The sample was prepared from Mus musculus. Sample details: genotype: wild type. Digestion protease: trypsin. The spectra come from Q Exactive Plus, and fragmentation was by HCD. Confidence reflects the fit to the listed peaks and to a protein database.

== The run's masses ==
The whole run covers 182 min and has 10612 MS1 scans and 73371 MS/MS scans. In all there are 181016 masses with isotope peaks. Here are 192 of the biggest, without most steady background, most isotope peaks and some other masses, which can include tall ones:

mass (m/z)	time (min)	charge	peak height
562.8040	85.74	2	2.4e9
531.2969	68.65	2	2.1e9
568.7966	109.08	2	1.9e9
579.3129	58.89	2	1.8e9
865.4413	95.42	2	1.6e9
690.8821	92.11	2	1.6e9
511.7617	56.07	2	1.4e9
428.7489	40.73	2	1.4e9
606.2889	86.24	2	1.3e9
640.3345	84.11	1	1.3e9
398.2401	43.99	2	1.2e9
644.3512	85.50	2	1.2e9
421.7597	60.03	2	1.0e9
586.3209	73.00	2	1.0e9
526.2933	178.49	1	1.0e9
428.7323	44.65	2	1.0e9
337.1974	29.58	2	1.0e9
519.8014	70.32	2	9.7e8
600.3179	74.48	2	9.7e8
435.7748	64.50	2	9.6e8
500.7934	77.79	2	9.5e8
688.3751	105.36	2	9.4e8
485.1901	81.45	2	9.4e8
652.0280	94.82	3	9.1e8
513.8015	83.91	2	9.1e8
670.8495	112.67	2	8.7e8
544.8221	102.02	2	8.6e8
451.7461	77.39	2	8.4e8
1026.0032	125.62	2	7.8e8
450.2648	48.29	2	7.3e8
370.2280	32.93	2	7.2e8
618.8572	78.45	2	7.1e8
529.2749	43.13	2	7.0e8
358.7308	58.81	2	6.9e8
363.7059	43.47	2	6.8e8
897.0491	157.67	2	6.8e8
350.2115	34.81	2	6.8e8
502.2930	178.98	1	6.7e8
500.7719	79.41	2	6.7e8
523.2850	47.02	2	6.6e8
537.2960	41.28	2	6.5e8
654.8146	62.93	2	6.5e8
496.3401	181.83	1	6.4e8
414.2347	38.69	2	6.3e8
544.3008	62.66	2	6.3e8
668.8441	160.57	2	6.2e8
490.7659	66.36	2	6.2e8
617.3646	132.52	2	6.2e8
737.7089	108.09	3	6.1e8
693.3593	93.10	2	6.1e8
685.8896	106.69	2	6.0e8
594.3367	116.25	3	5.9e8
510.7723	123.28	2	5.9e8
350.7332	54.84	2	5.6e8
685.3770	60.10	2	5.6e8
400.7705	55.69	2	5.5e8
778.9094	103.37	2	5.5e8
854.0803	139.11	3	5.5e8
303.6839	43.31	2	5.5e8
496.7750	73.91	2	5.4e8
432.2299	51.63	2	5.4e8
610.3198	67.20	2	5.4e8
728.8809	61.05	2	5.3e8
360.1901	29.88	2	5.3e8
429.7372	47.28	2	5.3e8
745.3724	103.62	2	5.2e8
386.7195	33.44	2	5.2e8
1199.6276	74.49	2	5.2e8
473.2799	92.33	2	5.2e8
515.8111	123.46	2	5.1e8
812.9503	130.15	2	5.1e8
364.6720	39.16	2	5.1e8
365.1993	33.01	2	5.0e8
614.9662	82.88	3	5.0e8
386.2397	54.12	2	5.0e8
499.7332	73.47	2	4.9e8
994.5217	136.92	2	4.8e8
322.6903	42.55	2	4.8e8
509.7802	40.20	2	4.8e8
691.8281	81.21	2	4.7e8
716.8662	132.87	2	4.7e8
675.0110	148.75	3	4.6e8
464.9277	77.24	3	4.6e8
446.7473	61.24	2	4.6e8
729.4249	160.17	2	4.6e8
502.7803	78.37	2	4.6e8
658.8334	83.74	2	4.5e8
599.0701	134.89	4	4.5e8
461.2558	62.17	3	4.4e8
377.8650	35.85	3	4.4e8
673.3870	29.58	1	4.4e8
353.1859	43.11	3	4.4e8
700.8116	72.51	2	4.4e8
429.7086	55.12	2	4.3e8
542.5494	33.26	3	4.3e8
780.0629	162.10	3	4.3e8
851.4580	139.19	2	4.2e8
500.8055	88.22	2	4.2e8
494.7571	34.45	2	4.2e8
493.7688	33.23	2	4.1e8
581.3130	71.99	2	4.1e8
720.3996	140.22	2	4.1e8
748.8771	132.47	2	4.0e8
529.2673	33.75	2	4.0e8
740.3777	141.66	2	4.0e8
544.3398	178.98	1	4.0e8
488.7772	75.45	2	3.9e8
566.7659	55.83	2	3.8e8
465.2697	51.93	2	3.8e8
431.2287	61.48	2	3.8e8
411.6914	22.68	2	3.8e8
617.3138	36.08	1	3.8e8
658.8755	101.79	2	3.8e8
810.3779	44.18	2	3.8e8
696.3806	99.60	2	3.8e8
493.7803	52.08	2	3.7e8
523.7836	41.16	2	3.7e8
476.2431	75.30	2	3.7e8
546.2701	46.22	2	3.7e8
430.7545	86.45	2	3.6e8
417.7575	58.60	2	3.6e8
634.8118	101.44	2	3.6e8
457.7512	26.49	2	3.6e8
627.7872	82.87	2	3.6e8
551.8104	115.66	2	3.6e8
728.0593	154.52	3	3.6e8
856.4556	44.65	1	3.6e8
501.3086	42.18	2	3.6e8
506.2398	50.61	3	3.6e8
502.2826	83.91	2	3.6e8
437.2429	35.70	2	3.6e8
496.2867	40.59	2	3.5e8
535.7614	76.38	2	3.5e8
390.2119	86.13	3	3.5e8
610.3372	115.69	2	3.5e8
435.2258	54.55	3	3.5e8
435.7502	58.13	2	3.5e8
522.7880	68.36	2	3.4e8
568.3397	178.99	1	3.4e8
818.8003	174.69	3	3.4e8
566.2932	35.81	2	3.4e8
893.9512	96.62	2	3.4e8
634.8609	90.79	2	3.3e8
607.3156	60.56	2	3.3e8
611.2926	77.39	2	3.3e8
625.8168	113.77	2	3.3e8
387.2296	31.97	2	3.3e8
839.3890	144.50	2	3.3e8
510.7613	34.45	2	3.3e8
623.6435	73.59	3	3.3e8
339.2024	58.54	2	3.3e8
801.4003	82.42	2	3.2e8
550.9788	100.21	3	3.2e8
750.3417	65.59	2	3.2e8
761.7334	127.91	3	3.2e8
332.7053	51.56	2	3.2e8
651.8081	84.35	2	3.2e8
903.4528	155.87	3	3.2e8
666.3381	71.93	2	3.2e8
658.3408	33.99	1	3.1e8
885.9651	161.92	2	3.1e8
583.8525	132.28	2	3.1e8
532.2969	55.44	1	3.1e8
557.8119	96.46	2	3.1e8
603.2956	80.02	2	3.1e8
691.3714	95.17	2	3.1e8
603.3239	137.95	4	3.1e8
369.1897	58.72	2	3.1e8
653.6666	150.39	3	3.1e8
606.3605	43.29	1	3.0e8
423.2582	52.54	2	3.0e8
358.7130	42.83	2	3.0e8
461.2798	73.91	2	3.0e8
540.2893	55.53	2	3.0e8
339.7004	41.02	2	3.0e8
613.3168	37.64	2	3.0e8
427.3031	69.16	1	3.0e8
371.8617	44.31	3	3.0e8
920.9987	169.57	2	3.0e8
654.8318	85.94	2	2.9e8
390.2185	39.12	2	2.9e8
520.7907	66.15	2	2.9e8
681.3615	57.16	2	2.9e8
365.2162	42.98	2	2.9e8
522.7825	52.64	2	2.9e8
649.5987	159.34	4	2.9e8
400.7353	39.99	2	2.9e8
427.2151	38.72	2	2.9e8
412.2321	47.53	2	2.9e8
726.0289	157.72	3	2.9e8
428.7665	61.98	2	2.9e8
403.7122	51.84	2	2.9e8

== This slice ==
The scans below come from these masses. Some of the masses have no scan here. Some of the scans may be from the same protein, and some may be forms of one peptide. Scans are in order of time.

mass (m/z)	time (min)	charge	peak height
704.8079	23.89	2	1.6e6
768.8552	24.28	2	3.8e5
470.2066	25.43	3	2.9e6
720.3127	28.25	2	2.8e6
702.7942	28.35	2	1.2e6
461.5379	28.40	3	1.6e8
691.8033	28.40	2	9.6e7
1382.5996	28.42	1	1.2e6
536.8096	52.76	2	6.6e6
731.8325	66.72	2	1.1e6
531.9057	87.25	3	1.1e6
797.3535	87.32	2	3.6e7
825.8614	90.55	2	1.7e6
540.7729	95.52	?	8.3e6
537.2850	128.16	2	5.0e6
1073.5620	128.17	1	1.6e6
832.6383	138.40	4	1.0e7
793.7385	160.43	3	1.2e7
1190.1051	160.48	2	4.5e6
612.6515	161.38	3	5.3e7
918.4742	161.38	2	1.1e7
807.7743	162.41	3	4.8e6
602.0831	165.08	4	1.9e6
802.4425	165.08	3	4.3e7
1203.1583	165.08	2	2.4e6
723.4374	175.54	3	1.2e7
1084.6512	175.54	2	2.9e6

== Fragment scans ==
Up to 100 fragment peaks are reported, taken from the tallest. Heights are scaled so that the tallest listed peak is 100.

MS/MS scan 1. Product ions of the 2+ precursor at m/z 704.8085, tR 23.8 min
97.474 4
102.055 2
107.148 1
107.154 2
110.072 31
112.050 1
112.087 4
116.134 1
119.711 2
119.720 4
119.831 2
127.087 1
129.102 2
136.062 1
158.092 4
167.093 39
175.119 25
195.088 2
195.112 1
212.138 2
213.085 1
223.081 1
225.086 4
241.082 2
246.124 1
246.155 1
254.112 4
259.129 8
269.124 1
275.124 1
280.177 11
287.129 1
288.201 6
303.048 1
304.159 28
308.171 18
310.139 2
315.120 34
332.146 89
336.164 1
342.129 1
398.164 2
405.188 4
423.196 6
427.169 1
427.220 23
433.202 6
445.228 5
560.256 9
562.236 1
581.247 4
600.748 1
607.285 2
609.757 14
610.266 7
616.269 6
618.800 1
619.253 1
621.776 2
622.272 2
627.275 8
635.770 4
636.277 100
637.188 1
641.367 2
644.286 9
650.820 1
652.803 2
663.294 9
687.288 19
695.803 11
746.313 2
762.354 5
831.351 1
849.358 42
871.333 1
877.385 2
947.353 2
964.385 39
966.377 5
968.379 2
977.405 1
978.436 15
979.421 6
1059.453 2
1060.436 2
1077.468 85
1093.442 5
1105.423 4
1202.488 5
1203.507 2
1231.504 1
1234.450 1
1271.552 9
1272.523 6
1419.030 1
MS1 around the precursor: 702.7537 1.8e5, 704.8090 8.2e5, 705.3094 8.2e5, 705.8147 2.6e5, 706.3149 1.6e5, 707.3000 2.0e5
Ions assigned:
m/z 175.12: y1
m/z 304.16: y2
m/z 433.20: y3
m/z 663.29: y5
m/z 849.36: y7
m/z 964.39: y8
m/z 1077.47: y9
m/z 1271.55: y10
m/z 636.28: y10++
m/z 332.15: b2
m/z 445.23: b3
m/z 560.26: b4
m/z 746.31: b6
m/z 158.09: y1-NH3
m/z 831.35: y7-H2O
m/z 947.35: y8-NH3
m/z 1059.45: y9-H2O
m/z 1060.44: y9-NH3
m/z 627.28: y10-H2O++
m/z 427.22: b3-H2O
m/z 695.80: p-H2O++
m/z 280.18: internal H[+57.0215]L-CO
m/z 308.17: internal H[+57.0215]L
m/z 423.20: internal H[+57.0215]LD
m/z 102.06: immonium E
m/z 110.07: immonium H
m/z 112.09: immonium R-NH3
Candidates:
- HH[+57.0215]LDGETEEER (0.70)
From: Glutathione S-transferase Mu 1 (Gstm1, P10649), if the peptide is right

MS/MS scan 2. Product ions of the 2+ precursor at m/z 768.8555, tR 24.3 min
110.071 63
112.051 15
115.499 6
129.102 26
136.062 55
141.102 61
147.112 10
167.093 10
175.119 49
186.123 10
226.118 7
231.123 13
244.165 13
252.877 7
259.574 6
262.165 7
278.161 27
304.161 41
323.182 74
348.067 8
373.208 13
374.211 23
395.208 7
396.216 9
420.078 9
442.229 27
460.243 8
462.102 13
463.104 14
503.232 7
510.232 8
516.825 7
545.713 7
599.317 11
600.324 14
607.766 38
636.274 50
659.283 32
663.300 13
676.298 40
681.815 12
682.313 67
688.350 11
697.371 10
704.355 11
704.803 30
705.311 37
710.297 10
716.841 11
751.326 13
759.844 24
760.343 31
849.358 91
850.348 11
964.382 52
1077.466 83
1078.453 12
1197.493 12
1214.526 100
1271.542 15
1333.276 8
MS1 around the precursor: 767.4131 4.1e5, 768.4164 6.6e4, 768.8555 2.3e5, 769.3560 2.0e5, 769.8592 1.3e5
Ions assigned:
m/z 175.12: y1
m/z 304.16: y2
m/z 663.30: y5
m/z 849.36: y7
m/z 964.38: y8
m/z 1077.47: y9
m/z 1214.53: y10
m/z 607.77: y10++
m/z 704.80: y11++
m/z 323.18: b2
m/z 460.24: b3
m/z 688.35: b5
m/z 1197.49: y10-NH3
m/z 442.23: b3-H2O
m/z 759.84: p-H2O++
m/z 760.34: p-NH3++
m/z 110.07: immonium H
m/z 705.31: y11++ iso1
Candidates:
- KH[+57.0215]HLDGETEEER (0.55)
- [+57.0215]-KHHLDGETEEER (0.15)
- K[+57.0215]HHLDGETEEER (0.15)
Localization is not certain.
From: Glutathione S-transferase Mu 1 (Gstm1, P10649)

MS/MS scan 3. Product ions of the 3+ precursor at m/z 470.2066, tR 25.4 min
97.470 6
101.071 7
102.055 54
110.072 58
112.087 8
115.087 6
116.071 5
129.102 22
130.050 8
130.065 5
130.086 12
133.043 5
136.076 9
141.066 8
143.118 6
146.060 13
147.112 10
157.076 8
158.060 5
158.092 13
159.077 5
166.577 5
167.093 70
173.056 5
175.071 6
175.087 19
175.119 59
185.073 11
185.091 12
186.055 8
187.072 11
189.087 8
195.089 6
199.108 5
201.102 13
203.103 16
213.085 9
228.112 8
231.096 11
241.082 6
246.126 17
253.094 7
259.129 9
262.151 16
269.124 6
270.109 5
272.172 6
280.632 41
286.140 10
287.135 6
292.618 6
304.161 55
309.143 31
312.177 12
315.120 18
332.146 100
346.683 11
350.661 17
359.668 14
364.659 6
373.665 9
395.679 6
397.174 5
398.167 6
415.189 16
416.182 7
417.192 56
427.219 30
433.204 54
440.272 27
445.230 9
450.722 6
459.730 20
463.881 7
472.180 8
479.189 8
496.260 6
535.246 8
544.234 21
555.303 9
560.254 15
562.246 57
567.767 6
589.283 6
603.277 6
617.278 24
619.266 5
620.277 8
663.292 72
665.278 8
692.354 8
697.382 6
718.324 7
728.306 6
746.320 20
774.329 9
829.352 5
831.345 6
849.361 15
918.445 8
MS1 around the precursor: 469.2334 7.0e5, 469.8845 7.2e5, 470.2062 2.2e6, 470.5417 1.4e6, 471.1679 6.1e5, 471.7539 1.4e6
Ions assigned:
m/z 175.12: y1
m/z 304.16: y2
m/z 433.20: y3
m/z 562.25: y4
m/z 663.29: y5
m/z 849.36: y7
m/z 195.09: b1
m/z 332.15: b2
m/z 166.58: b2++
m/z 445.23: b3
m/z 560.25: b4
m/z 280.63: b4++
m/z 617.28: b5
m/z 309.14: b5++
m/z 746.32: b6
m/z 373.67: b6++
m/z 158.09: y1-NH3
m/z 287.14: y2-NH3
m/z 415.19: y3-H2O
m/z 544.23: y4-H2O
m/z 774.33: y6-H2O
m/z 831.35: y7-H2O
m/z 427.22: b3-H2O
m/z 728.31: b6-H2O
m/z 364.66: b6-H2O++
m/z 829.35: b7-H2O
m/z 167.09: a1
m/z 589.28: a5
m/z 718.32: a6
m/z 159.08: internal GE-CO
m/z 173.06: internal DG
m/z 187.07: internal GE
m/z 203.10: internal ET-CO
m/z 213.09: internal ET-H2O
m/z 231.10: internal ET
m/z 286.14: internal LDG
m/z 102.06: immonium E
m/z 110.07: immonium H
m/z 112.09: immonium R-NH3
Candidates:
- [+57.0215]-HHLDGETEEER (0.55)
- H[+57.0215]HLDGETEEER (0.20)
- HH[+57.0215]LDGETEEER (0.15)
Localization is not certain.
From: Glutathione S-transferase Mu 1 (Gstm1, P10649)

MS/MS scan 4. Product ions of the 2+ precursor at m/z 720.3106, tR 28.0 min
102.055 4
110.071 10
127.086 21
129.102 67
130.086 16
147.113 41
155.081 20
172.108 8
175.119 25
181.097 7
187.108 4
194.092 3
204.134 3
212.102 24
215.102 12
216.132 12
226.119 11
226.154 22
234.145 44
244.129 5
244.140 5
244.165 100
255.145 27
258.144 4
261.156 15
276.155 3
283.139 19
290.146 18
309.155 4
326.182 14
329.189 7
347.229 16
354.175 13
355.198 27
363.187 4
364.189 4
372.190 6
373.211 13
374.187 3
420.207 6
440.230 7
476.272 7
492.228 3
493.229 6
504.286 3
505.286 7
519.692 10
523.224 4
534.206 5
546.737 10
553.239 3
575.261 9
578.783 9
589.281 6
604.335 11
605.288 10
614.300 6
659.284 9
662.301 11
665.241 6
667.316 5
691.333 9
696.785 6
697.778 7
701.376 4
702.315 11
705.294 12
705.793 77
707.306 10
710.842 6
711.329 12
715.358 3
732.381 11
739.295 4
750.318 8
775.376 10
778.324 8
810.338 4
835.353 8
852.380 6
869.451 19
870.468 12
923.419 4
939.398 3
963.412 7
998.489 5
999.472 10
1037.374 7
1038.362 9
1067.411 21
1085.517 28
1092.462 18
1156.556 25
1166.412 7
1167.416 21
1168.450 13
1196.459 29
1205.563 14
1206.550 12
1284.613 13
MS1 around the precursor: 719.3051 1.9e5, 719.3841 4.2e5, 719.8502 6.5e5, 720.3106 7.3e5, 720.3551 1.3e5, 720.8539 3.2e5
Ions assigned:
m/z 147.11: y1
m/z 244.17: y2
m/z 373.21: y3
m/z 575.26: y5
m/z 662.30: y6
m/z 775.38: y7
m/z 999.47: y9
m/z 665.24: b5
m/z 778.32: b6
m/z 1067.41: b9
m/z 534.21: b9++
m/z 1196.46: b10
m/z 129.10: y1-H2O
m/z 130.09: y1-NH3
m/z 226.15: y2-H2O
m/z 355.20: y3-H2O
m/z 102.06: immonium E
m/z 110.07: immonium H
Candidates:
- [+57.0215]-MHDSHLSSDEPK (0.35)
- MH[+57.0215]DSHLSSDEPK (0.30)
- M[+57.0215]HDSHLSSDEPK (0.05)
Localization is not certain.
From: Excitatory amino acid transporter 2 (Slc1a2, P43006), if the peptide is right

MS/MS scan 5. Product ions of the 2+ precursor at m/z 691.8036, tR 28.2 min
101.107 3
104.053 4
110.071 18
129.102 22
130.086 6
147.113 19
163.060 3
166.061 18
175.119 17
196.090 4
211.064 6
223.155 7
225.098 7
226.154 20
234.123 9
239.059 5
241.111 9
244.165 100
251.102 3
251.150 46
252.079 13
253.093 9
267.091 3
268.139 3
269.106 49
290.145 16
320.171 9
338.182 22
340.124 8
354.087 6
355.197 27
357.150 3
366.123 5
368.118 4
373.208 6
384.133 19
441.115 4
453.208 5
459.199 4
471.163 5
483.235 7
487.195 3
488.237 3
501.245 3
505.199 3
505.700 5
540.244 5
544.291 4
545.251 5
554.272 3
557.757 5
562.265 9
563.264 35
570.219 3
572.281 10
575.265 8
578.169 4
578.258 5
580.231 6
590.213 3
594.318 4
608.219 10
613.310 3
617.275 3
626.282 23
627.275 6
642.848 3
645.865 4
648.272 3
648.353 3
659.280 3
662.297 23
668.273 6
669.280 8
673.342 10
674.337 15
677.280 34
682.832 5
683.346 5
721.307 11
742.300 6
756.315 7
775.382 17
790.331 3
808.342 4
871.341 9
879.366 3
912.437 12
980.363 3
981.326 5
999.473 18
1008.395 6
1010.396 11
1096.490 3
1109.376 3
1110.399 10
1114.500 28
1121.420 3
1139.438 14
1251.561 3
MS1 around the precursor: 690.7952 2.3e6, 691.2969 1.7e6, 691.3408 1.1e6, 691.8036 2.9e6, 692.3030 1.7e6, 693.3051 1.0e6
Ions assigned:
m/z 147.11: y1
m/z 244.17: y2
m/z 373.21: y3
m/z 488.24: y4
m/z 575.27: y5
m/z 662.30: y6
m/z 775.38: y7
m/z 912.44: y8
m/z 999.47: y9
m/z 1114.50: y10
m/z 557.76: y10++
m/z 1251.56: y11
m/z 626.28: y11++
m/z 269.11: b2
m/z 384.13: b3
m/z 471.16: b4
m/z 608.22: b5
m/z 721.31: b6
m/z 808.34: b7
m/z 1010.40: b9
m/z 505.70: b9++
m/z 1139.44: b10
m/z 570.22: b10++
m/z 129.10: y1-H2O
m/z 130.09: y1-NH3
m/z 226.15: y2-H2O
m/z 355.20: y3-H2O
m/z 1096.49: y10-H2O
m/z 617.28: y11-H2O++
m/z 366.12: b3-H2O
m/z 590.21: b5-H2O
m/z 790.33: b7-H2O
m/z 1121.42: b10-H2O
m/z 241.11: a2
m/z 580.23: a5
m/z 223.16: internal HL-CO
m/z 225.10: internal SH
m/z 251.15: internal HL
m/z 253.09: internal HD
m/z 320.17: internal SHL-H2O
m/z 338.18: internal SHL
m/z 340.12: internal HDS
m/z 453.21: internal DSHL
m/z 101.11: immonium K
m/z 104.05: immonium M
m/z 110.07: immonium H
Candidates:
- MHDSHLSSDEPK (0.99)
From: Excitatory amino acid transporter 2 (Slc1a2, P43006)

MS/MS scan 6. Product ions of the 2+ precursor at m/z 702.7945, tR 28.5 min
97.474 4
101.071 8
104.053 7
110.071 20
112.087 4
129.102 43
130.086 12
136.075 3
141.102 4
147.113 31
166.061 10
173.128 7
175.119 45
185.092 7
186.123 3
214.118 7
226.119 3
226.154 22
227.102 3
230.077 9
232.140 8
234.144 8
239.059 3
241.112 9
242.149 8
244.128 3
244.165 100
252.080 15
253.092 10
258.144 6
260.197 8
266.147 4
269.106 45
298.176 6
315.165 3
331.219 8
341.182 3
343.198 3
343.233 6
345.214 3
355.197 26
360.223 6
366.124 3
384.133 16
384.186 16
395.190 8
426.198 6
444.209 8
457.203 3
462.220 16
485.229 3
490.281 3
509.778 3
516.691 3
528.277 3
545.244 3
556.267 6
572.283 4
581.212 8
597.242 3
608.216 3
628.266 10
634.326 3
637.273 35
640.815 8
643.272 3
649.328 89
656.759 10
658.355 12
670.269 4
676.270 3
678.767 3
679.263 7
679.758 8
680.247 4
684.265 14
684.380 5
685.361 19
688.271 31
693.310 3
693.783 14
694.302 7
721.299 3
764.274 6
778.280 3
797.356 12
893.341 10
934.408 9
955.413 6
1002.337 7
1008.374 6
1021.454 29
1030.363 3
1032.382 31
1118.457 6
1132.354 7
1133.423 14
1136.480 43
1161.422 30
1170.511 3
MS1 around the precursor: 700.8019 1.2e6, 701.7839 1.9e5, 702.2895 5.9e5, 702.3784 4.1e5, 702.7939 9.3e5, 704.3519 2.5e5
Compared with scan 5, this peptide measures about 21.98 Da heavier. Shared peaks include scan 5's b2, b3, b5, b6, y1 and y2. Moved by the same mass, divided by the ion's charge: that scan's b9 to 1032.38, b9++ to 516.69, b10 to 1161.42, b10++ to 581.21, y5 to 597.24.
Ions assigned:
m/z 147.11: y1
m/z 244.17: y2
m/z 597.24: y5
m/z 797.36: y7
m/z 934.41: y8
m/z 1021.45: y9
m/z 1136.48: y10
m/z 637.27: y11++
m/z 269.11: b2
m/z 384.13: b3
m/z 608.22: b5
m/z 721.30: b6
m/z 1032.38: b9
m/z 516.69: b9++
m/z 1161.42: b10
m/z 581.21: b10++
m/z 129.10: y1-H2O
m/z 130.09: y1-NH3
m/z 226.15: y2-H2O
m/z 355.20: y3-H2O
m/z 1118.46: y10-H2O
m/z 628.27: y11-H2O++
m/z 366.12: b3-H2O
m/z 241.11: a2
m/z 693.31: a6
m/z 1133.42: a10
m/z 693.78: p-H2O++
m/z 227.10: internal EP
m/z 253.09: internal HD
m/z 104.05: immonium M
m/z 110.07: immonium H
Candidates:
- MHDSHLSSDEPK + a sodium ion in place of a proton (+21.982 Da) (site open) (0.90)
From: Excitatory amino acid transporter 2 (Slc1a2, P43006)

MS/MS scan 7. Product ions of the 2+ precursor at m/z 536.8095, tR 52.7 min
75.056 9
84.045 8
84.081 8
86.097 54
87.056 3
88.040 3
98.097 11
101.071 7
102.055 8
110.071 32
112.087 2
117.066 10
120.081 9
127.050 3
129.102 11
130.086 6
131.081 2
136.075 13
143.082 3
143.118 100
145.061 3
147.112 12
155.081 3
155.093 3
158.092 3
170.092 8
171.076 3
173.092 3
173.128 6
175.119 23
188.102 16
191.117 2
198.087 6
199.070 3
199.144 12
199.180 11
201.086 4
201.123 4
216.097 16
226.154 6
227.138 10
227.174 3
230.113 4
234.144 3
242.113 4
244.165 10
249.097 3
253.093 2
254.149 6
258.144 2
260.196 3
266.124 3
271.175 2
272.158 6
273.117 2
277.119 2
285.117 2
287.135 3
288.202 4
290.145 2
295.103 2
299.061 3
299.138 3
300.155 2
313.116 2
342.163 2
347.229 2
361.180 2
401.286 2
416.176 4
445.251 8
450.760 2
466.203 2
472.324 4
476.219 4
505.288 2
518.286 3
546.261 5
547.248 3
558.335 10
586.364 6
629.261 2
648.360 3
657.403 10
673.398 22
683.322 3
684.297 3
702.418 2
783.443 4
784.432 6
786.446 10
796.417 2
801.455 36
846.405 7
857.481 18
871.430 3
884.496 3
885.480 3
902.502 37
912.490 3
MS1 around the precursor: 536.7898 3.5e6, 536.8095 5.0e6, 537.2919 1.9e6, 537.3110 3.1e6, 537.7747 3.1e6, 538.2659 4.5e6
Ions assigned:
m/z 175.12: y1
m/z 288.20: y2
m/z 401.29: y3
m/z 472.32: y4
m/z 586.36: y5
m/z 673.40: y6
m/z 801.46: y7
m/z 902.50: y8
m/z 272.16: b2
m/z 158.09: y1-NH3
m/z 271.18: y2-NH3
m/z 783.44: y7-H2O
m/z 784.43: y7-NH3
m/z 884.50: y8-H2O
m/z 885.48: y8-NH3
m/z 254.15: b2-H2O
m/z 143.12: a1
m/z 244.17: a2
m/z 188.10: internal QS-CO
m/z 198.09: internal QS-H2O
m/z 199.18: internal IL-CO
m/z 216.10: internal QS
m/z 227.17: internal IL
m/z 230.11: internal TQ
m/z 273.12: internal SNA
m/z 84.05: immonium Q-NH3
m/z 86.10: immonium L/I
m/z 87.06: immonium N
m/z 101.07: immonium Q
m/z 112.09: immonium R-NH3
Candidates:
- [+57.0215]-ITQSNAILR (0.80)
From: Glutathione S-transferase Mu 1 (Gstm1, P10649) (or a close relative), if the peptide is right

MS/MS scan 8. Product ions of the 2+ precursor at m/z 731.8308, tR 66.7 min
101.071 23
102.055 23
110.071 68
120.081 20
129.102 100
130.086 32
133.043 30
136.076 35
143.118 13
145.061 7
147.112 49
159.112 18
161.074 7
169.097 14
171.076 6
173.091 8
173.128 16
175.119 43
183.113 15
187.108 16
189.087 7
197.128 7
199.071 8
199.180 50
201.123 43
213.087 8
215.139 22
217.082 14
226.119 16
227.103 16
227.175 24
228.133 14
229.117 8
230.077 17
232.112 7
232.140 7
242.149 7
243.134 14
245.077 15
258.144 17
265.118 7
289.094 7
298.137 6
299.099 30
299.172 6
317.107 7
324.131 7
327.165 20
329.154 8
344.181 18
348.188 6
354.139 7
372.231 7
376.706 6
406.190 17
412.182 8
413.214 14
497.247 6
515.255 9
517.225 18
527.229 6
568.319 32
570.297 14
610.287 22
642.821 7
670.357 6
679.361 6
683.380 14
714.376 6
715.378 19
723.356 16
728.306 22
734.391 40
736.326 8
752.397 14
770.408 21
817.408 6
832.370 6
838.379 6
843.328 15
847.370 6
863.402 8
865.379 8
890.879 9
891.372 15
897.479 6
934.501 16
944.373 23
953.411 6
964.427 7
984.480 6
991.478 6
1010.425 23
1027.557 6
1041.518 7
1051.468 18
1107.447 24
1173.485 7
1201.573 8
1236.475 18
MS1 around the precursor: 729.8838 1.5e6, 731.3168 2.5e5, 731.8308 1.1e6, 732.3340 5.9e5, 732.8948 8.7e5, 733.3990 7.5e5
Ions assigned:
m/z 147.11: y1
m/z 728.31: y6
m/z 843.33: y7
m/z 944.37: y8
m/z 1107.45: y9
m/z 1236.48: y10
m/z 227.18: b2
m/z 129.10: y1-H2O
m/z 130.09: y1-NH3
m/z 258.14: y2-H2O
m/z 199.18: a2
m/z 102.06: immonium E
m/z 136.08: immonium Y
Candidates:
- LLEYTDSSYDEK (0.99)
From: Glutathione S-transferase Mu 1 (Gstm1, P10649)

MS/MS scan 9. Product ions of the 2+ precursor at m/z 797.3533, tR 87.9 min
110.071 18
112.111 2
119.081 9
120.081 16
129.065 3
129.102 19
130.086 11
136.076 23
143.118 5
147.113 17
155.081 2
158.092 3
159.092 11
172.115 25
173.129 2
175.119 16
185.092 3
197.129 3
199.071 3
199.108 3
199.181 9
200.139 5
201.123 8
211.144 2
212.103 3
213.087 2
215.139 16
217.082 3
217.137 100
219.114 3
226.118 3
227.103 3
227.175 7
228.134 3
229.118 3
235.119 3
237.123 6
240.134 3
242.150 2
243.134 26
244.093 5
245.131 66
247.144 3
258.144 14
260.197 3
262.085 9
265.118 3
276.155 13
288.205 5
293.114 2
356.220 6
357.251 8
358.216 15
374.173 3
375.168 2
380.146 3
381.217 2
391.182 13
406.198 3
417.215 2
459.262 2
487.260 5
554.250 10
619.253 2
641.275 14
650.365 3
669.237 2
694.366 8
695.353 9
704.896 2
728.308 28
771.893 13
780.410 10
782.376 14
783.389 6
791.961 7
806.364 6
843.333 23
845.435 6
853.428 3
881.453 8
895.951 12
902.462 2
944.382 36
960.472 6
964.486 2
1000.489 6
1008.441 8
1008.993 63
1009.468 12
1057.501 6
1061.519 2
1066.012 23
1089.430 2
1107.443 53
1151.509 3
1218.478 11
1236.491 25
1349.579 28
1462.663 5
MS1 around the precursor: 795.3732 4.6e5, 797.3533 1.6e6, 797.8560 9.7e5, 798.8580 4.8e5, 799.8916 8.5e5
Against scan 8, this peptide measures about 131.05 Da heavier. Recurring here: that scan's y1, y6, y7, y8, y9 and y10. Shifted by that mass: that scan's b2 to 358.22 (b3 here).
Ions assigned:
m/z 147.11: y1
m/z 276.16: y2
m/z 391.18: y3
m/z 554.25: y4
m/z 641.28: y5
m/z 728.31: y6
m/z 843.33: y7
m/z 944.38: y8
m/z 1107.44: y9
m/z 1236.49: y10
m/z 1349.58: y11
m/z 1462.66: y12
m/z 245.13: b2
m/z 358.22: b3
m/z 487.26: b4
m/z 129.10: y1-H2O
m/z 130.09: y1-NH3
m/z 258.14: y2-H2O
m/z 1089.43: y9-H2O
m/z 1218.48: y10-H2O
m/z 217.14: a2
m/z 459.26: a4
m/z 199.07: internal TD-H2O
m/z 199.18: internal LL-CO
m/z 215.14: internal LE-CO
m/z 217.08: internal TD
m/z 227.18: internal LL
m/z 237.12: internal YT-CO
m/z 243.13: internal LE
m/z 265.12: internal YT
m/z 293.11: internal EY
m/z 356.22: internal LLE
m/z 380.15: internal YTD
m/z 406.20: internal LEY
m/z 136.08: immonium Y
Candidates:
- MLLEYTDSSYDEK (0.99)
From: Glutathione S-transferase Mu 1 (Gstm1, P10649)

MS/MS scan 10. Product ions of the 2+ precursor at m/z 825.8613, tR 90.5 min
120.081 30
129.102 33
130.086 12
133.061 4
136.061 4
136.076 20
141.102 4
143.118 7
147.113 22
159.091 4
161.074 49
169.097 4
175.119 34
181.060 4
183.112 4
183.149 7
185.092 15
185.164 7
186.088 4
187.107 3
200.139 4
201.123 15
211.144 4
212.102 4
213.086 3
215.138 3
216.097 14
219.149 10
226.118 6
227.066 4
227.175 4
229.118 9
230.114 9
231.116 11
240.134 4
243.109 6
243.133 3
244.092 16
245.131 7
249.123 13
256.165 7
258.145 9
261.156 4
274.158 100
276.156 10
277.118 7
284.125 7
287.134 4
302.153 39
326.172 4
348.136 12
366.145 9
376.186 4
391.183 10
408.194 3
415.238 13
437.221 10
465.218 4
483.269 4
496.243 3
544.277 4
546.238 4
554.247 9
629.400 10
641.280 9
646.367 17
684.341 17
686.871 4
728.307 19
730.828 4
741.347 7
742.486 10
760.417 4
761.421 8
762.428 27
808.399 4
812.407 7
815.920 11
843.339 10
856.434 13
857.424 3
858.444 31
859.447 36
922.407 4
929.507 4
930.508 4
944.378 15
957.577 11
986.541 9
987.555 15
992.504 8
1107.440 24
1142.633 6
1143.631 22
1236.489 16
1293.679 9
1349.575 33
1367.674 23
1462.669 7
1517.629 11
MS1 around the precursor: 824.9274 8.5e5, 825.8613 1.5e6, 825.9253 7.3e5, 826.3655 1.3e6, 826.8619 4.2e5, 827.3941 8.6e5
Relative to scan 9, this peptide measures about 57.02 Da heavier. The peaks in common include scan 9's y5, y6, y7, y8, y9, y10, y11 and y12. Moved by the same mass: that scan's b2 to 302.15, b3 to 415.24, b4 to 544.28.
Ions assigned:
m/z 147.11: y1
m/z 276.16: y2
m/z 391.18: y3
m/z 554.25: y4
m/z 641.28: y5
m/z 728.31: y6
m/z 843.34: y7
m/z 944.38: y8
m/z 1107.44: y9
m/z 1236.49: y10
m/z 1349.58: y11
m/z 1462.67: y12
m/z 302.15: b2
m/z 415.24: b3
m/z 544.28: b4
m/z 808.40: b6
m/z 129.10: y1-H2O
m/z 130.09: y1-NH3
m/z 258.15: y2-H2O
m/z 161.07: a1
m/z 274.16: a2
m/z 136.08: immonium Y
Candidates:
- [+57.0215]-MLLEYTDSSYDEK (0.80)
- M[+57.0215]LLEYTDSSYDEK (0.05)
Localization is not certain.
From: Glutathione S-transferase Mu 1 (Gstm1, P10649)

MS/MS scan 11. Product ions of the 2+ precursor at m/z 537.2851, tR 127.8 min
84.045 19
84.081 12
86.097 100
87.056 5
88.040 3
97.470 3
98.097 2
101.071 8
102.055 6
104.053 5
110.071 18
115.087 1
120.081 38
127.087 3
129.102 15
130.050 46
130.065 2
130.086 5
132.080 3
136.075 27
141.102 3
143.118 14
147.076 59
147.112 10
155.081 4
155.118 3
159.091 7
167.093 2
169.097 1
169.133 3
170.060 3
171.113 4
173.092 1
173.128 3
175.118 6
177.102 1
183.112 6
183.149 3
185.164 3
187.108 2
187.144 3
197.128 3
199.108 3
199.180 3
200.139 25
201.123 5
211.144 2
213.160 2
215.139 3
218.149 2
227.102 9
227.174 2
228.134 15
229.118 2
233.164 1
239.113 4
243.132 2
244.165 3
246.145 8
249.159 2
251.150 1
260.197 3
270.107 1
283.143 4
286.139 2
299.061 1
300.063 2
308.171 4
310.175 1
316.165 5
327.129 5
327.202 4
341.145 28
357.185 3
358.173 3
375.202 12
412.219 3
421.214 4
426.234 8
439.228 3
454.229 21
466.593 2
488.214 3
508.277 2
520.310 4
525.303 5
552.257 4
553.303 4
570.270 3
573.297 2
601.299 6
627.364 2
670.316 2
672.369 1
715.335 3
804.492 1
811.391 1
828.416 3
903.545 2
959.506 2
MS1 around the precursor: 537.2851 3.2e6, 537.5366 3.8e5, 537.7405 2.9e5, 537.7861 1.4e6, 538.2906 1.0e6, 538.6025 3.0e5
Ions assigned:
m/z 147.08: y1
m/z 246.15: y2
m/z 959.51: y8
m/z 228.13: b2
m/z 375.20: b3
m/z 601.30: b5
m/z 715.34: b6
m/z 828.42: b7
m/z 130.05: y1-NH3
m/z 229.12: y2-NH3
m/z 357.19: b3-H2O
m/z 358.17: b3-NH3
m/z 811.39: b7-NH3
m/z 87.06: a1
m/z 200.14: a2
m/z 185.16: internal LV-CO
m/z 199.11: internal PE-CO
m/z 213.16: internal LV
m/z 227.10: internal PE
m/z 327.20: internal NLV
m/z 341.15: internal PEN
m/z 454.23: internal PENL
m/z 488.21: internal FPEN
m/z 84.05: immonium E-H2O
m/z 86.10: immonium L/I
m/z 101.07: immonium Q
m/z 102.06: immonium E
m/z 120.08: immonium F
Candidates:
- NLFPENLVQ (0.99)
From: Excitatory amino acid transporter 2 (Slc1a2, P43006)

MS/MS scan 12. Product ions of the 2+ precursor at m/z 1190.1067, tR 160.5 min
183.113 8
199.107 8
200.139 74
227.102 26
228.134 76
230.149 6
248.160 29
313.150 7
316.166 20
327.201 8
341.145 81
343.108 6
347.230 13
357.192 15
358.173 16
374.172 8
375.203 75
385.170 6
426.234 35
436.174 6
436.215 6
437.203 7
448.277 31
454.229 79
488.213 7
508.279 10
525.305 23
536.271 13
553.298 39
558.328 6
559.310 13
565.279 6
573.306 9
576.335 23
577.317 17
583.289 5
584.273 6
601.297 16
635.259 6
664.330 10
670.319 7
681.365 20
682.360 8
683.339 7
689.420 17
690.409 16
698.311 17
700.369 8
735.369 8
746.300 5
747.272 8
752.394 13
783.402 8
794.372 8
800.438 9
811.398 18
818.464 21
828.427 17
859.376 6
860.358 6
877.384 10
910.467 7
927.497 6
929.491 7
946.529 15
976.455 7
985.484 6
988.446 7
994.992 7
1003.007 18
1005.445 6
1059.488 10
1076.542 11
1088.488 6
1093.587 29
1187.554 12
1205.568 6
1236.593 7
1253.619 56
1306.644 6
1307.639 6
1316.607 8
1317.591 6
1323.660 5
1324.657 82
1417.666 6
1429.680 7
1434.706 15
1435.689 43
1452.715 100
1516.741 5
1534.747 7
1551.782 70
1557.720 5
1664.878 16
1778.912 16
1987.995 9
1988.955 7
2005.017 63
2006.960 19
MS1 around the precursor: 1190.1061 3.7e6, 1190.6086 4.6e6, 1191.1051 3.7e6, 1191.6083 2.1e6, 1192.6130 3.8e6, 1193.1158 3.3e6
Relative to scan 11, this peptide measures about 1305.64 Da heavier. Recurring here: scan 11's b2, b3, b5 and b7. Moved by the same mass: scan 11's y1 to 1452.72 (y12 here), y2 to 1551.78 (y13 here).
Ions assigned:
m/z 248.16: y2
m/z 347.23: y3
m/z 448.28: y4
m/z 576.34: y5
m/z 689.42: y6
m/z 818.46: y7
m/z 946.53: y8
m/z 1093.59: y9
m/z 1253.62: y10
m/z 1324.66: y11
m/z 1452.72: y12
m/z 1551.78: y13
m/z 1664.88: y14
m/z 1778.91: y15
m/z 2005.02: y17
m/z 1003.01: y17++
m/z 1076.54: y18++
m/z 228.13: b2
m/z 375.20: b3
m/z 601.30: b5
m/z 828.43: b7
m/z 927.50: b8
m/z 230.15: y2-H2O
m/z 558.33: y5-H2O
m/z 559.31: y5-NH3
m/z 929.49: y8-NH3
m/z 1236.59: y10-NH3
m/z 1306.64: y11-H2O
m/z 1307.64: y11-NH3
m/z 1434.71: y12-H2O
m/z 1435.69: y12-NH3
m/z 1534.75: y13-NH3
m/z 1988.00: y17-NH3
m/z 357.19: b3-H2O
m/z 358.17: b3-NH3
m/z 583.29: b5-H2O
m/z 584.27: b5-NH3
m/z 698.31: b6-NH3
m/z 811.40: b7-NH3
m/z 910.47: b8-NH3
m/z 200.14: a2
m/z 573.31: a5
m/z 199.11: internal PE-CO
m/z 227.10: internal PE
m/z 327.20: internal NLV
m/z 341.15: internal PEN
m/z 374.17: internal FPE
m/z 454.23: internal PENL
m/z 488.21: internal FPEN
m/z 553.30: internal PENLV
Candidates:
- NLFPENLVQAC[+57.0215]FQQ[+0.9840]IQTVTK (0.95)
From: Excitatory amino acid transporter 2 (Slc1a2, P43006)

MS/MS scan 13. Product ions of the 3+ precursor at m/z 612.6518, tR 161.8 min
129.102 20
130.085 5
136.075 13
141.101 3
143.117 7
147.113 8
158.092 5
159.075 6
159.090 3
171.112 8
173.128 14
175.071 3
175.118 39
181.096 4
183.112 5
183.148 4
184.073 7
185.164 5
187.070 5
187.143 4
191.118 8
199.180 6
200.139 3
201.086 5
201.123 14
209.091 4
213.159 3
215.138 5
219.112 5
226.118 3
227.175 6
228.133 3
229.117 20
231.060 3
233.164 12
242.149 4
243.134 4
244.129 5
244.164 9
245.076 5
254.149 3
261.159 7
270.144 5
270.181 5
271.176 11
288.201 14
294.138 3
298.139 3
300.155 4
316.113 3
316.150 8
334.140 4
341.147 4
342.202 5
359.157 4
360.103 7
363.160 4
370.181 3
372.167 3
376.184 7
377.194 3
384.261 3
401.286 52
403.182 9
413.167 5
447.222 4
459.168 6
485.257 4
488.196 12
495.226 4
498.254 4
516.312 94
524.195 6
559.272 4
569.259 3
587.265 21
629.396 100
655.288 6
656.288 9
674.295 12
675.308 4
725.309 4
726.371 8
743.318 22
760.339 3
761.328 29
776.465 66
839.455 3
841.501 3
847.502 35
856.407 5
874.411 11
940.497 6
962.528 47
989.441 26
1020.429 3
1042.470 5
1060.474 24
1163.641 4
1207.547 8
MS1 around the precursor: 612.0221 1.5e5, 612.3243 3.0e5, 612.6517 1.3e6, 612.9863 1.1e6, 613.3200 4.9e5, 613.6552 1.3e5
Ions assigned:
m/z 175.12: y1
m/z 288.20: y2
m/z 401.29: y3
m/z 516.31: y4
m/z 629.40: y5
m/z 776.47: y6
m/z 847.50: y7
m/z 962.53: y8
m/z 244.13: b2
m/z 359.16: b3
m/z 488.20: b4
m/z 587.27: b5
m/z 294.14: b5++
m/z 674.30: b6
m/z 761.33: b7
m/z 874.41: b8
m/z 989.44: b9
m/z 495.23: b9++
m/z 1060.47: b10
m/z 1207.55: b11
m/z 158.09: y1-NH3
m/z 271.18: y2-NH3
m/z 384.26: y3-NH3
m/z 226.12: b2-H2O
m/z 341.15: b3-H2O
m/z 569.26: b5-H2O
m/z 656.29: b6-H2O
m/z 743.32: b7-H2O
m/z 372.17: b7-H2O++
m/z 856.41: b8-H2O
m/z 1042.47: b10-H2O
m/z 559.27: a5
m/z 159.08: internal DA-CO
m/z 173.13: internal SL-CO
m/z 175.07: internal SS
m/z 183.11: internal SL-H2O
m/z 187.07: internal DA
m/z 191.12: internal AF-CO
m/z 199.18: internal LI-CO
m/z 201.12: internal SL
m/z 219.11: internal AF
m/z 227.18: internal LI
m/z 229.12: internal EV
m/z 231.06: internal N[+0.9840]D
m/z 233.16: internal FL-CO
m/z 245.08: internal DE
m/z 261.16: internal FL
m/z 298.14: internal EVS-H2O
m/z 300.16: internal LDA
m/z 316.15: internal EVS
m/z 334.14: internal DAF
m/z 342.20: internal LDL
m/z 360.10: internal N[+0.9840]DE
m/z 376.18: internal FLD
m/z 403.18: internal EVSS
m/z 447.22: internal LDAF
m/z 459.17: internal N[+0.9840]DEV
Candidates:
- KN[+0.9840]DEVSSLDAFLDLIR (0.99)
From: Excitatory amino acid transporter 2 (Slc1a2, P43006)

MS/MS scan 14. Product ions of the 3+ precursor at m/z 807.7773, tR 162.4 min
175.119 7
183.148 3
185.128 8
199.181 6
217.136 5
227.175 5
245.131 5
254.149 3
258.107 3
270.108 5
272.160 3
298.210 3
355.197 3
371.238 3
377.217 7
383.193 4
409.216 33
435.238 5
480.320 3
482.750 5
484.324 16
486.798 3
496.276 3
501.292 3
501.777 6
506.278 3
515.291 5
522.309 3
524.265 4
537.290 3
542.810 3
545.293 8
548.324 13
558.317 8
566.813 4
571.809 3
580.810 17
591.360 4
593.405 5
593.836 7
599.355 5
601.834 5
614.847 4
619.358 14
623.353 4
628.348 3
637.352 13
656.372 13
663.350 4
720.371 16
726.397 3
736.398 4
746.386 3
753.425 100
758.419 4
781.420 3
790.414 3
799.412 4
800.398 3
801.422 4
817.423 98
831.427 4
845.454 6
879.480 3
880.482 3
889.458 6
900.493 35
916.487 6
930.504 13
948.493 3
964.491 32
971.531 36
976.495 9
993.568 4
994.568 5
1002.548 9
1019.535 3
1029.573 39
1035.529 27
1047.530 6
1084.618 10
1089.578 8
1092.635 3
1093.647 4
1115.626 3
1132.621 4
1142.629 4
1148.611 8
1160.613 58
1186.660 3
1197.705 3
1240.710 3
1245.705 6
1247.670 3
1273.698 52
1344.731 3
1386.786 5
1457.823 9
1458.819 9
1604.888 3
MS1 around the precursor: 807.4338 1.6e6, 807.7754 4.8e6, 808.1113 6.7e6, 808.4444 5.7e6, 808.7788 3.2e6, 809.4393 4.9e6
Ions assigned:
m/z 175.12: y1
m/z 435.24: y3
m/z 548.32: y4
m/z 663.35: y5
m/z 720.37: y6
m/z 817.42: y7
m/z 409.22: y7++
m/z 964.49: y8
m/z 482.75: y8++
m/z 1035.53: y9
m/z 1148.61: y10
m/z 185.13: b2
m/z 272.16: b3
m/z 619.36: b6
m/z 930.50: b9
m/z 1029.57: b10
m/z 515.29: b10++
m/z 1160.61: b11
m/z 580.81: b11++
m/z 1273.70: b12
m/z 637.35: b12++
m/z 1386.79: b13
m/z 1457.82: b14
m/z 1604.89: b15
m/z 371.24: y3-CH4SO
m/z 484.32: y4-CH4SO
m/z 599.36: y5-CH4SO
m/z 656.37: y6-CH4SO
m/z 753.43: y7-CH4SO
m/z 799.41: y7-H2O
m/z 800.40: y7-NH3
m/z 377.22: y7-CH4SO++
m/z 900.49: y8-CH4SO
m/z 971.53: y9-CH4SO
m/z 1084.62: y10-CH4SO
m/z 1197.71: y11-CH4SO
m/z 254.15: b3-H2O
m/z 571.81: b11-H2O++
m/z 628.35: b12-H2O++
m/z 591.36: a6
m/z 1132.62: a11
m/z 1245.71: a12
m/z 199.18: internal LI-CO
m/z 217.14: internal ML-CO
m/z 227.18: internal LI
m/z 245.13: internal ML
m/z 270.11: internal PGD
m/z 298.21: internal LIA
m/z 383.19: internal PGDI
m/z 496.28: internal PGDIL
m/z 1458.82: b14 iso1
Candidates:
- LASPIHPDVVMLIAFPGDILM[+15.9949]R (0.90)
From: Excitatory amino acid transporter 2 (Slc1a2, P43006)

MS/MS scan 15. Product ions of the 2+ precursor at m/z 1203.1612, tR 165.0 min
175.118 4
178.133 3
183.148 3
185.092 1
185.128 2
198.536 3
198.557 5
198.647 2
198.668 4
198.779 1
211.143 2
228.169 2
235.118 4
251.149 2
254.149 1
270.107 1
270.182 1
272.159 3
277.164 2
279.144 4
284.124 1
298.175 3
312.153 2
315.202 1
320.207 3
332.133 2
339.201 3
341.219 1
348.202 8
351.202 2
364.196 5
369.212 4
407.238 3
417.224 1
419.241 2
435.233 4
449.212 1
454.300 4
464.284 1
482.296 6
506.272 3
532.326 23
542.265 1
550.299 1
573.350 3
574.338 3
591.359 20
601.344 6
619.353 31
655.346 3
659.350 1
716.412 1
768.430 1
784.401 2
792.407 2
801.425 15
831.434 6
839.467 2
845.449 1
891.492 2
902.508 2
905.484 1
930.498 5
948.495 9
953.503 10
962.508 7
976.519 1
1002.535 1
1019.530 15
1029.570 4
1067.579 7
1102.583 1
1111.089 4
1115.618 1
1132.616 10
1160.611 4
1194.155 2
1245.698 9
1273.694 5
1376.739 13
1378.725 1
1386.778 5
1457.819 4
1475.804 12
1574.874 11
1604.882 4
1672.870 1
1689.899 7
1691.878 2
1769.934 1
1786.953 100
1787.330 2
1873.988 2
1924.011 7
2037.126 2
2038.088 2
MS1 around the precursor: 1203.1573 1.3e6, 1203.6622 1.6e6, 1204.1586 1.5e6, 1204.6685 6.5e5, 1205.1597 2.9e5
Against scan 14, the neutral mass is about 16.00 Da lighter. Shared peaks include that scan's b9, b10, b11, b12, b13, b14, b15 and y1. Moved by the same mass: that scan's y3 to 419.24, y4 to 532.33, y7 to 801.43, y8 to 948.50, y9 to 1019.53.
Ions assigned:
m/z 175.12: y1
m/z 419.24: y3
m/z 532.33: y4
m/z 801.43: y7
m/z 948.50: y8
m/z 1019.53: y9
m/z 1132.62: y10
m/z 1245.70: y11
m/z 1376.74: y12
m/z 1475.80: y13
m/z 1574.87: y14
m/z 1689.90: y15
m/z 845.45: y15++
m/z 1786.95: y16
m/z 1924.01: y17
m/z 962.51: y17++
m/z 1067.58: y19++
m/z 1111.09: y20++
m/z 185.13: b2
m/z 272.16: b3
m/z 369.21: b4
m/z 482.30: b5
m/z 619.35: b6
m/z 716.41: b7
m/z 831.43: b8
m/z 930.50: b9
m/z 1029.57: b10
m/z 1160.61: b11
m/z 1273.69: b12
m/z 1386.78: b13
m/z 1457.82: b14
m/z 1604.88: b15
m/z 1873.99: b18
m/z 784.40: y7-NH3
m/z 1672.87: y15-NH3
m/z 1769.93: y16-NH3
m/z 953.50: y17-H2O++
m/z 1102.58: y20-NH3++
m/z 254.15: b3-H2O
m/z 351.20: b4-H2O
m/z 464.28: b5-H2O
m/z 601.34: b6-H2O
m/z 341.22: a4
m/z 454.30: a5
m/z 591.36: a6
m/z 902.51: a9
m/z 1194.16: p-H2O++
m/z 183.15: internal PI-CO
m/z 185.09: internal SP
m/z 211.14: internal PI
m/z 235.12: internal HP
m/z 251.15: internal IH
m/z 270.11: internal PGD
m/z 298.18: internal SPI
m/z 312.15: internal PDV
m/z 348.20: internal PIH
m/z 435.23: internal SPIH
m/z 449.21: internal HPDV
m/z 542.27: internal PDVVM
m/z 655.35: internal PDVVML
m/z 659.35: internal PIHPDV
Candidates:
- LASPIHPDVVMLIAFPGDILMR (0.99)
From: Excitatory amino acid transporter 2 (Slc1a2, P43006)

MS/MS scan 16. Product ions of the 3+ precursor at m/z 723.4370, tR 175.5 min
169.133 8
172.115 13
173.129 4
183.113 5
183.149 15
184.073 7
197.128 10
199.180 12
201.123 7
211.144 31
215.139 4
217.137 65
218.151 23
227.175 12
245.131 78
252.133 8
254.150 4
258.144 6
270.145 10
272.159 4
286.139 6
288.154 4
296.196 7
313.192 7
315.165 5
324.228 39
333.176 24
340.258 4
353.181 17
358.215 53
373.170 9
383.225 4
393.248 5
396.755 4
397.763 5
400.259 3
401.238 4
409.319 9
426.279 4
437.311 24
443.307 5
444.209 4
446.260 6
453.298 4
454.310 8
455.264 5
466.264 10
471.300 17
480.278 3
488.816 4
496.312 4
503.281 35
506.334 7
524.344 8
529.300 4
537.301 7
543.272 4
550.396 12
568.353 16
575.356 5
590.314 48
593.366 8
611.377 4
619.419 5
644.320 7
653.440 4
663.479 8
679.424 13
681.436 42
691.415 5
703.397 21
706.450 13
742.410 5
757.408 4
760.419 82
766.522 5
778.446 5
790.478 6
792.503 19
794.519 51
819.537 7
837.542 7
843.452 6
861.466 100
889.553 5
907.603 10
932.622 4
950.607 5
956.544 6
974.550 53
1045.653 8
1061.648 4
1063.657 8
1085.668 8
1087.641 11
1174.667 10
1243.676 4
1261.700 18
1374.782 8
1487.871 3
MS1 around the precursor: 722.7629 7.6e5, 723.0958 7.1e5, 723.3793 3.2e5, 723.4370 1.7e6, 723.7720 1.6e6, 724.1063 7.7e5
Ions assigned:
m/z 218.15: y2
m/z 333.18: y3
m/z 446.26: y4
m/z 503.28: y5
m/z 590.31: y6
m/z 703.40: y7
m/z 760.42: y8
m/z 861.47: y9
m/z 974.55: y10
m/z 1087.64: y11
m/z 1174.67: y12
m/z 1261.70: y13
m/z 1374.78: y14
m/z 1487.87: y15
m/z 245.13: b2
m/z 358.22: b3
m/z 471.30: b4
m/z 568.35: b5
m/z 681.44: b6
m/z 794.52: b7
m/z 907.60: b8
m/z 201.12: y2-NH3
m/z 315.17: y3-H2O
m/z 742.41: y8-H2O
m/z 843.45: y9-H2O
m/z 956.54: y10-H2O
m/z 1063.66: b10-H2O
m/z 217.14: a2
m/z 443.31: a4
m/z 653.44: a6
m/z 766.52: a7
m/z 183.15: internal LP-CO
m/z 197.13: internal IT-H2O
m/z 199.18: internal LI-CO
m/z 211.14: internal LP
m/z 215.14: internal IT
m/z 227.18: internal LI
m/z 254.15: internal ITG-H2O
m/z 258.14: internal GLS
m/z 270.15: internal ISS-H2O
m/z 272.16: internal ITG
m/z 286.14: internal GLD
m/z 288.15: internal ISS
m/z 324.23: internal ILP
m/z 340.26: internal LIL
m/z 373.17: internal SGLD
m/z 401.24: internal IISS
m/z 437.31: internal LILP
m/z 524.34: internal PLIIS
m/z 611.38: internal PLIISS
Candidates:
- MLILPLIISSLITGLSGLDAK (0.99)
From: Excitatory amino acid transporter 2 (Slc1a2, P43006)

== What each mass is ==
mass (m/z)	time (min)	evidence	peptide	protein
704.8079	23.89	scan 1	HH[+57.0215]LDGETEEER (uncertain)	Gstm1, if the peptide is right
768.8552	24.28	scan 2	KH[+57.0215]HLDGETEEER (site uncertain)	Gstm1
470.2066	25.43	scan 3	[+57.0215]-HHLDGETEEER (site uncertain)	Gstm1
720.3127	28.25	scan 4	[+57.0215]-MHDSHLSSDEPK (only a guess)	Slc1a2, if the peptide is right
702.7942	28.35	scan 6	MHDSHLSSDEPK, carrying a sodium ion in place of a proton (+21.982 Da) at an undetermined site	Slc1a2
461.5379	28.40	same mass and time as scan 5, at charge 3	MHDSHLSSDEPK	Slc1a2
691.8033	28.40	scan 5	MHDSHLSSDEPK	Slc1a2
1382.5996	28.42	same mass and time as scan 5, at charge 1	MHDSHLSSDEPK	Slc1a2
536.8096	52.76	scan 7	[+57.0215]-ITQSNAILR (uncertain)	Gstm1 (or a close relative), if the peptide is right
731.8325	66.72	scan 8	LLEYTDSSYDEK	Gstm1
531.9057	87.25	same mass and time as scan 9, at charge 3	MLLEYTDSSYDEK	Gstm1
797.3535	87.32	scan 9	MLLEYTDSSYDEK	Gstm1
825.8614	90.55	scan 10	[+57.0215]-MLLEYTDSSYDEK (site uncertain)	Gstm1
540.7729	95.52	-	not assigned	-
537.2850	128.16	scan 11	NLFPENLVQ	Slc1a2
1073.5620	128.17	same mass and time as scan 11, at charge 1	NLFPENLVQ	Slc1a2
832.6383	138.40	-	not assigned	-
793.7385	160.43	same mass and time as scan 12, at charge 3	NLFPENLVQAC[+57.0215]FQQ[+0.9840]IQTVTK	Slc1a2
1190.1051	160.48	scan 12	NLFPENLVQAC[+57.0215]FQQ[+0.9840]IQTVTK	Slc1a2
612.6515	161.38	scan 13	KN[+0.9840]DEVSSLDAFLDLIR	Slc1a2
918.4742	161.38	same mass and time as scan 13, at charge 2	KN[+0.9840]DEVSSLDAFLDLIR	Slc1a2
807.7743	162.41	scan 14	LASPIHPDVVMLIAFPGDILM[+15.9949]R	Slc1a2
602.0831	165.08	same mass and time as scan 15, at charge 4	LASPIHPDVVMLIAFPGDILMR	Slc1a2
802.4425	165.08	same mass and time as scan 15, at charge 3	LASPIHPDVVMLIAFPGDILMR	Slc1a2
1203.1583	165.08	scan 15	LASPIHPDVVMLIAFPGDILMR	Slc1a2
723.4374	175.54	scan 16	MLILPLIISSLITGLSGLDAK	Slc1a2
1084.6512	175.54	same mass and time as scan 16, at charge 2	MLILPLIISSLITGLSGLDAK	Slc1a2

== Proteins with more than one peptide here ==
- Scans 2, 3, 8, 9 and 10: 4 peptides of Glutathione S-transferase Mu 1 (Gstm1, P10649). These scans cover residues 19-31 and 83-94 of its 218 residues. Scans 1 and 7 may belong here too.
- Scans 5, 6, 11, 12, 13, 14, 15 and 16: 6 peptides of Excitatory amino acid transporter 2 (Slc1a2, P43006). These scans cover residues 18-29, 66-87, 91-111 and 158-193 of its 572 residues. Scan 4 may belong here too.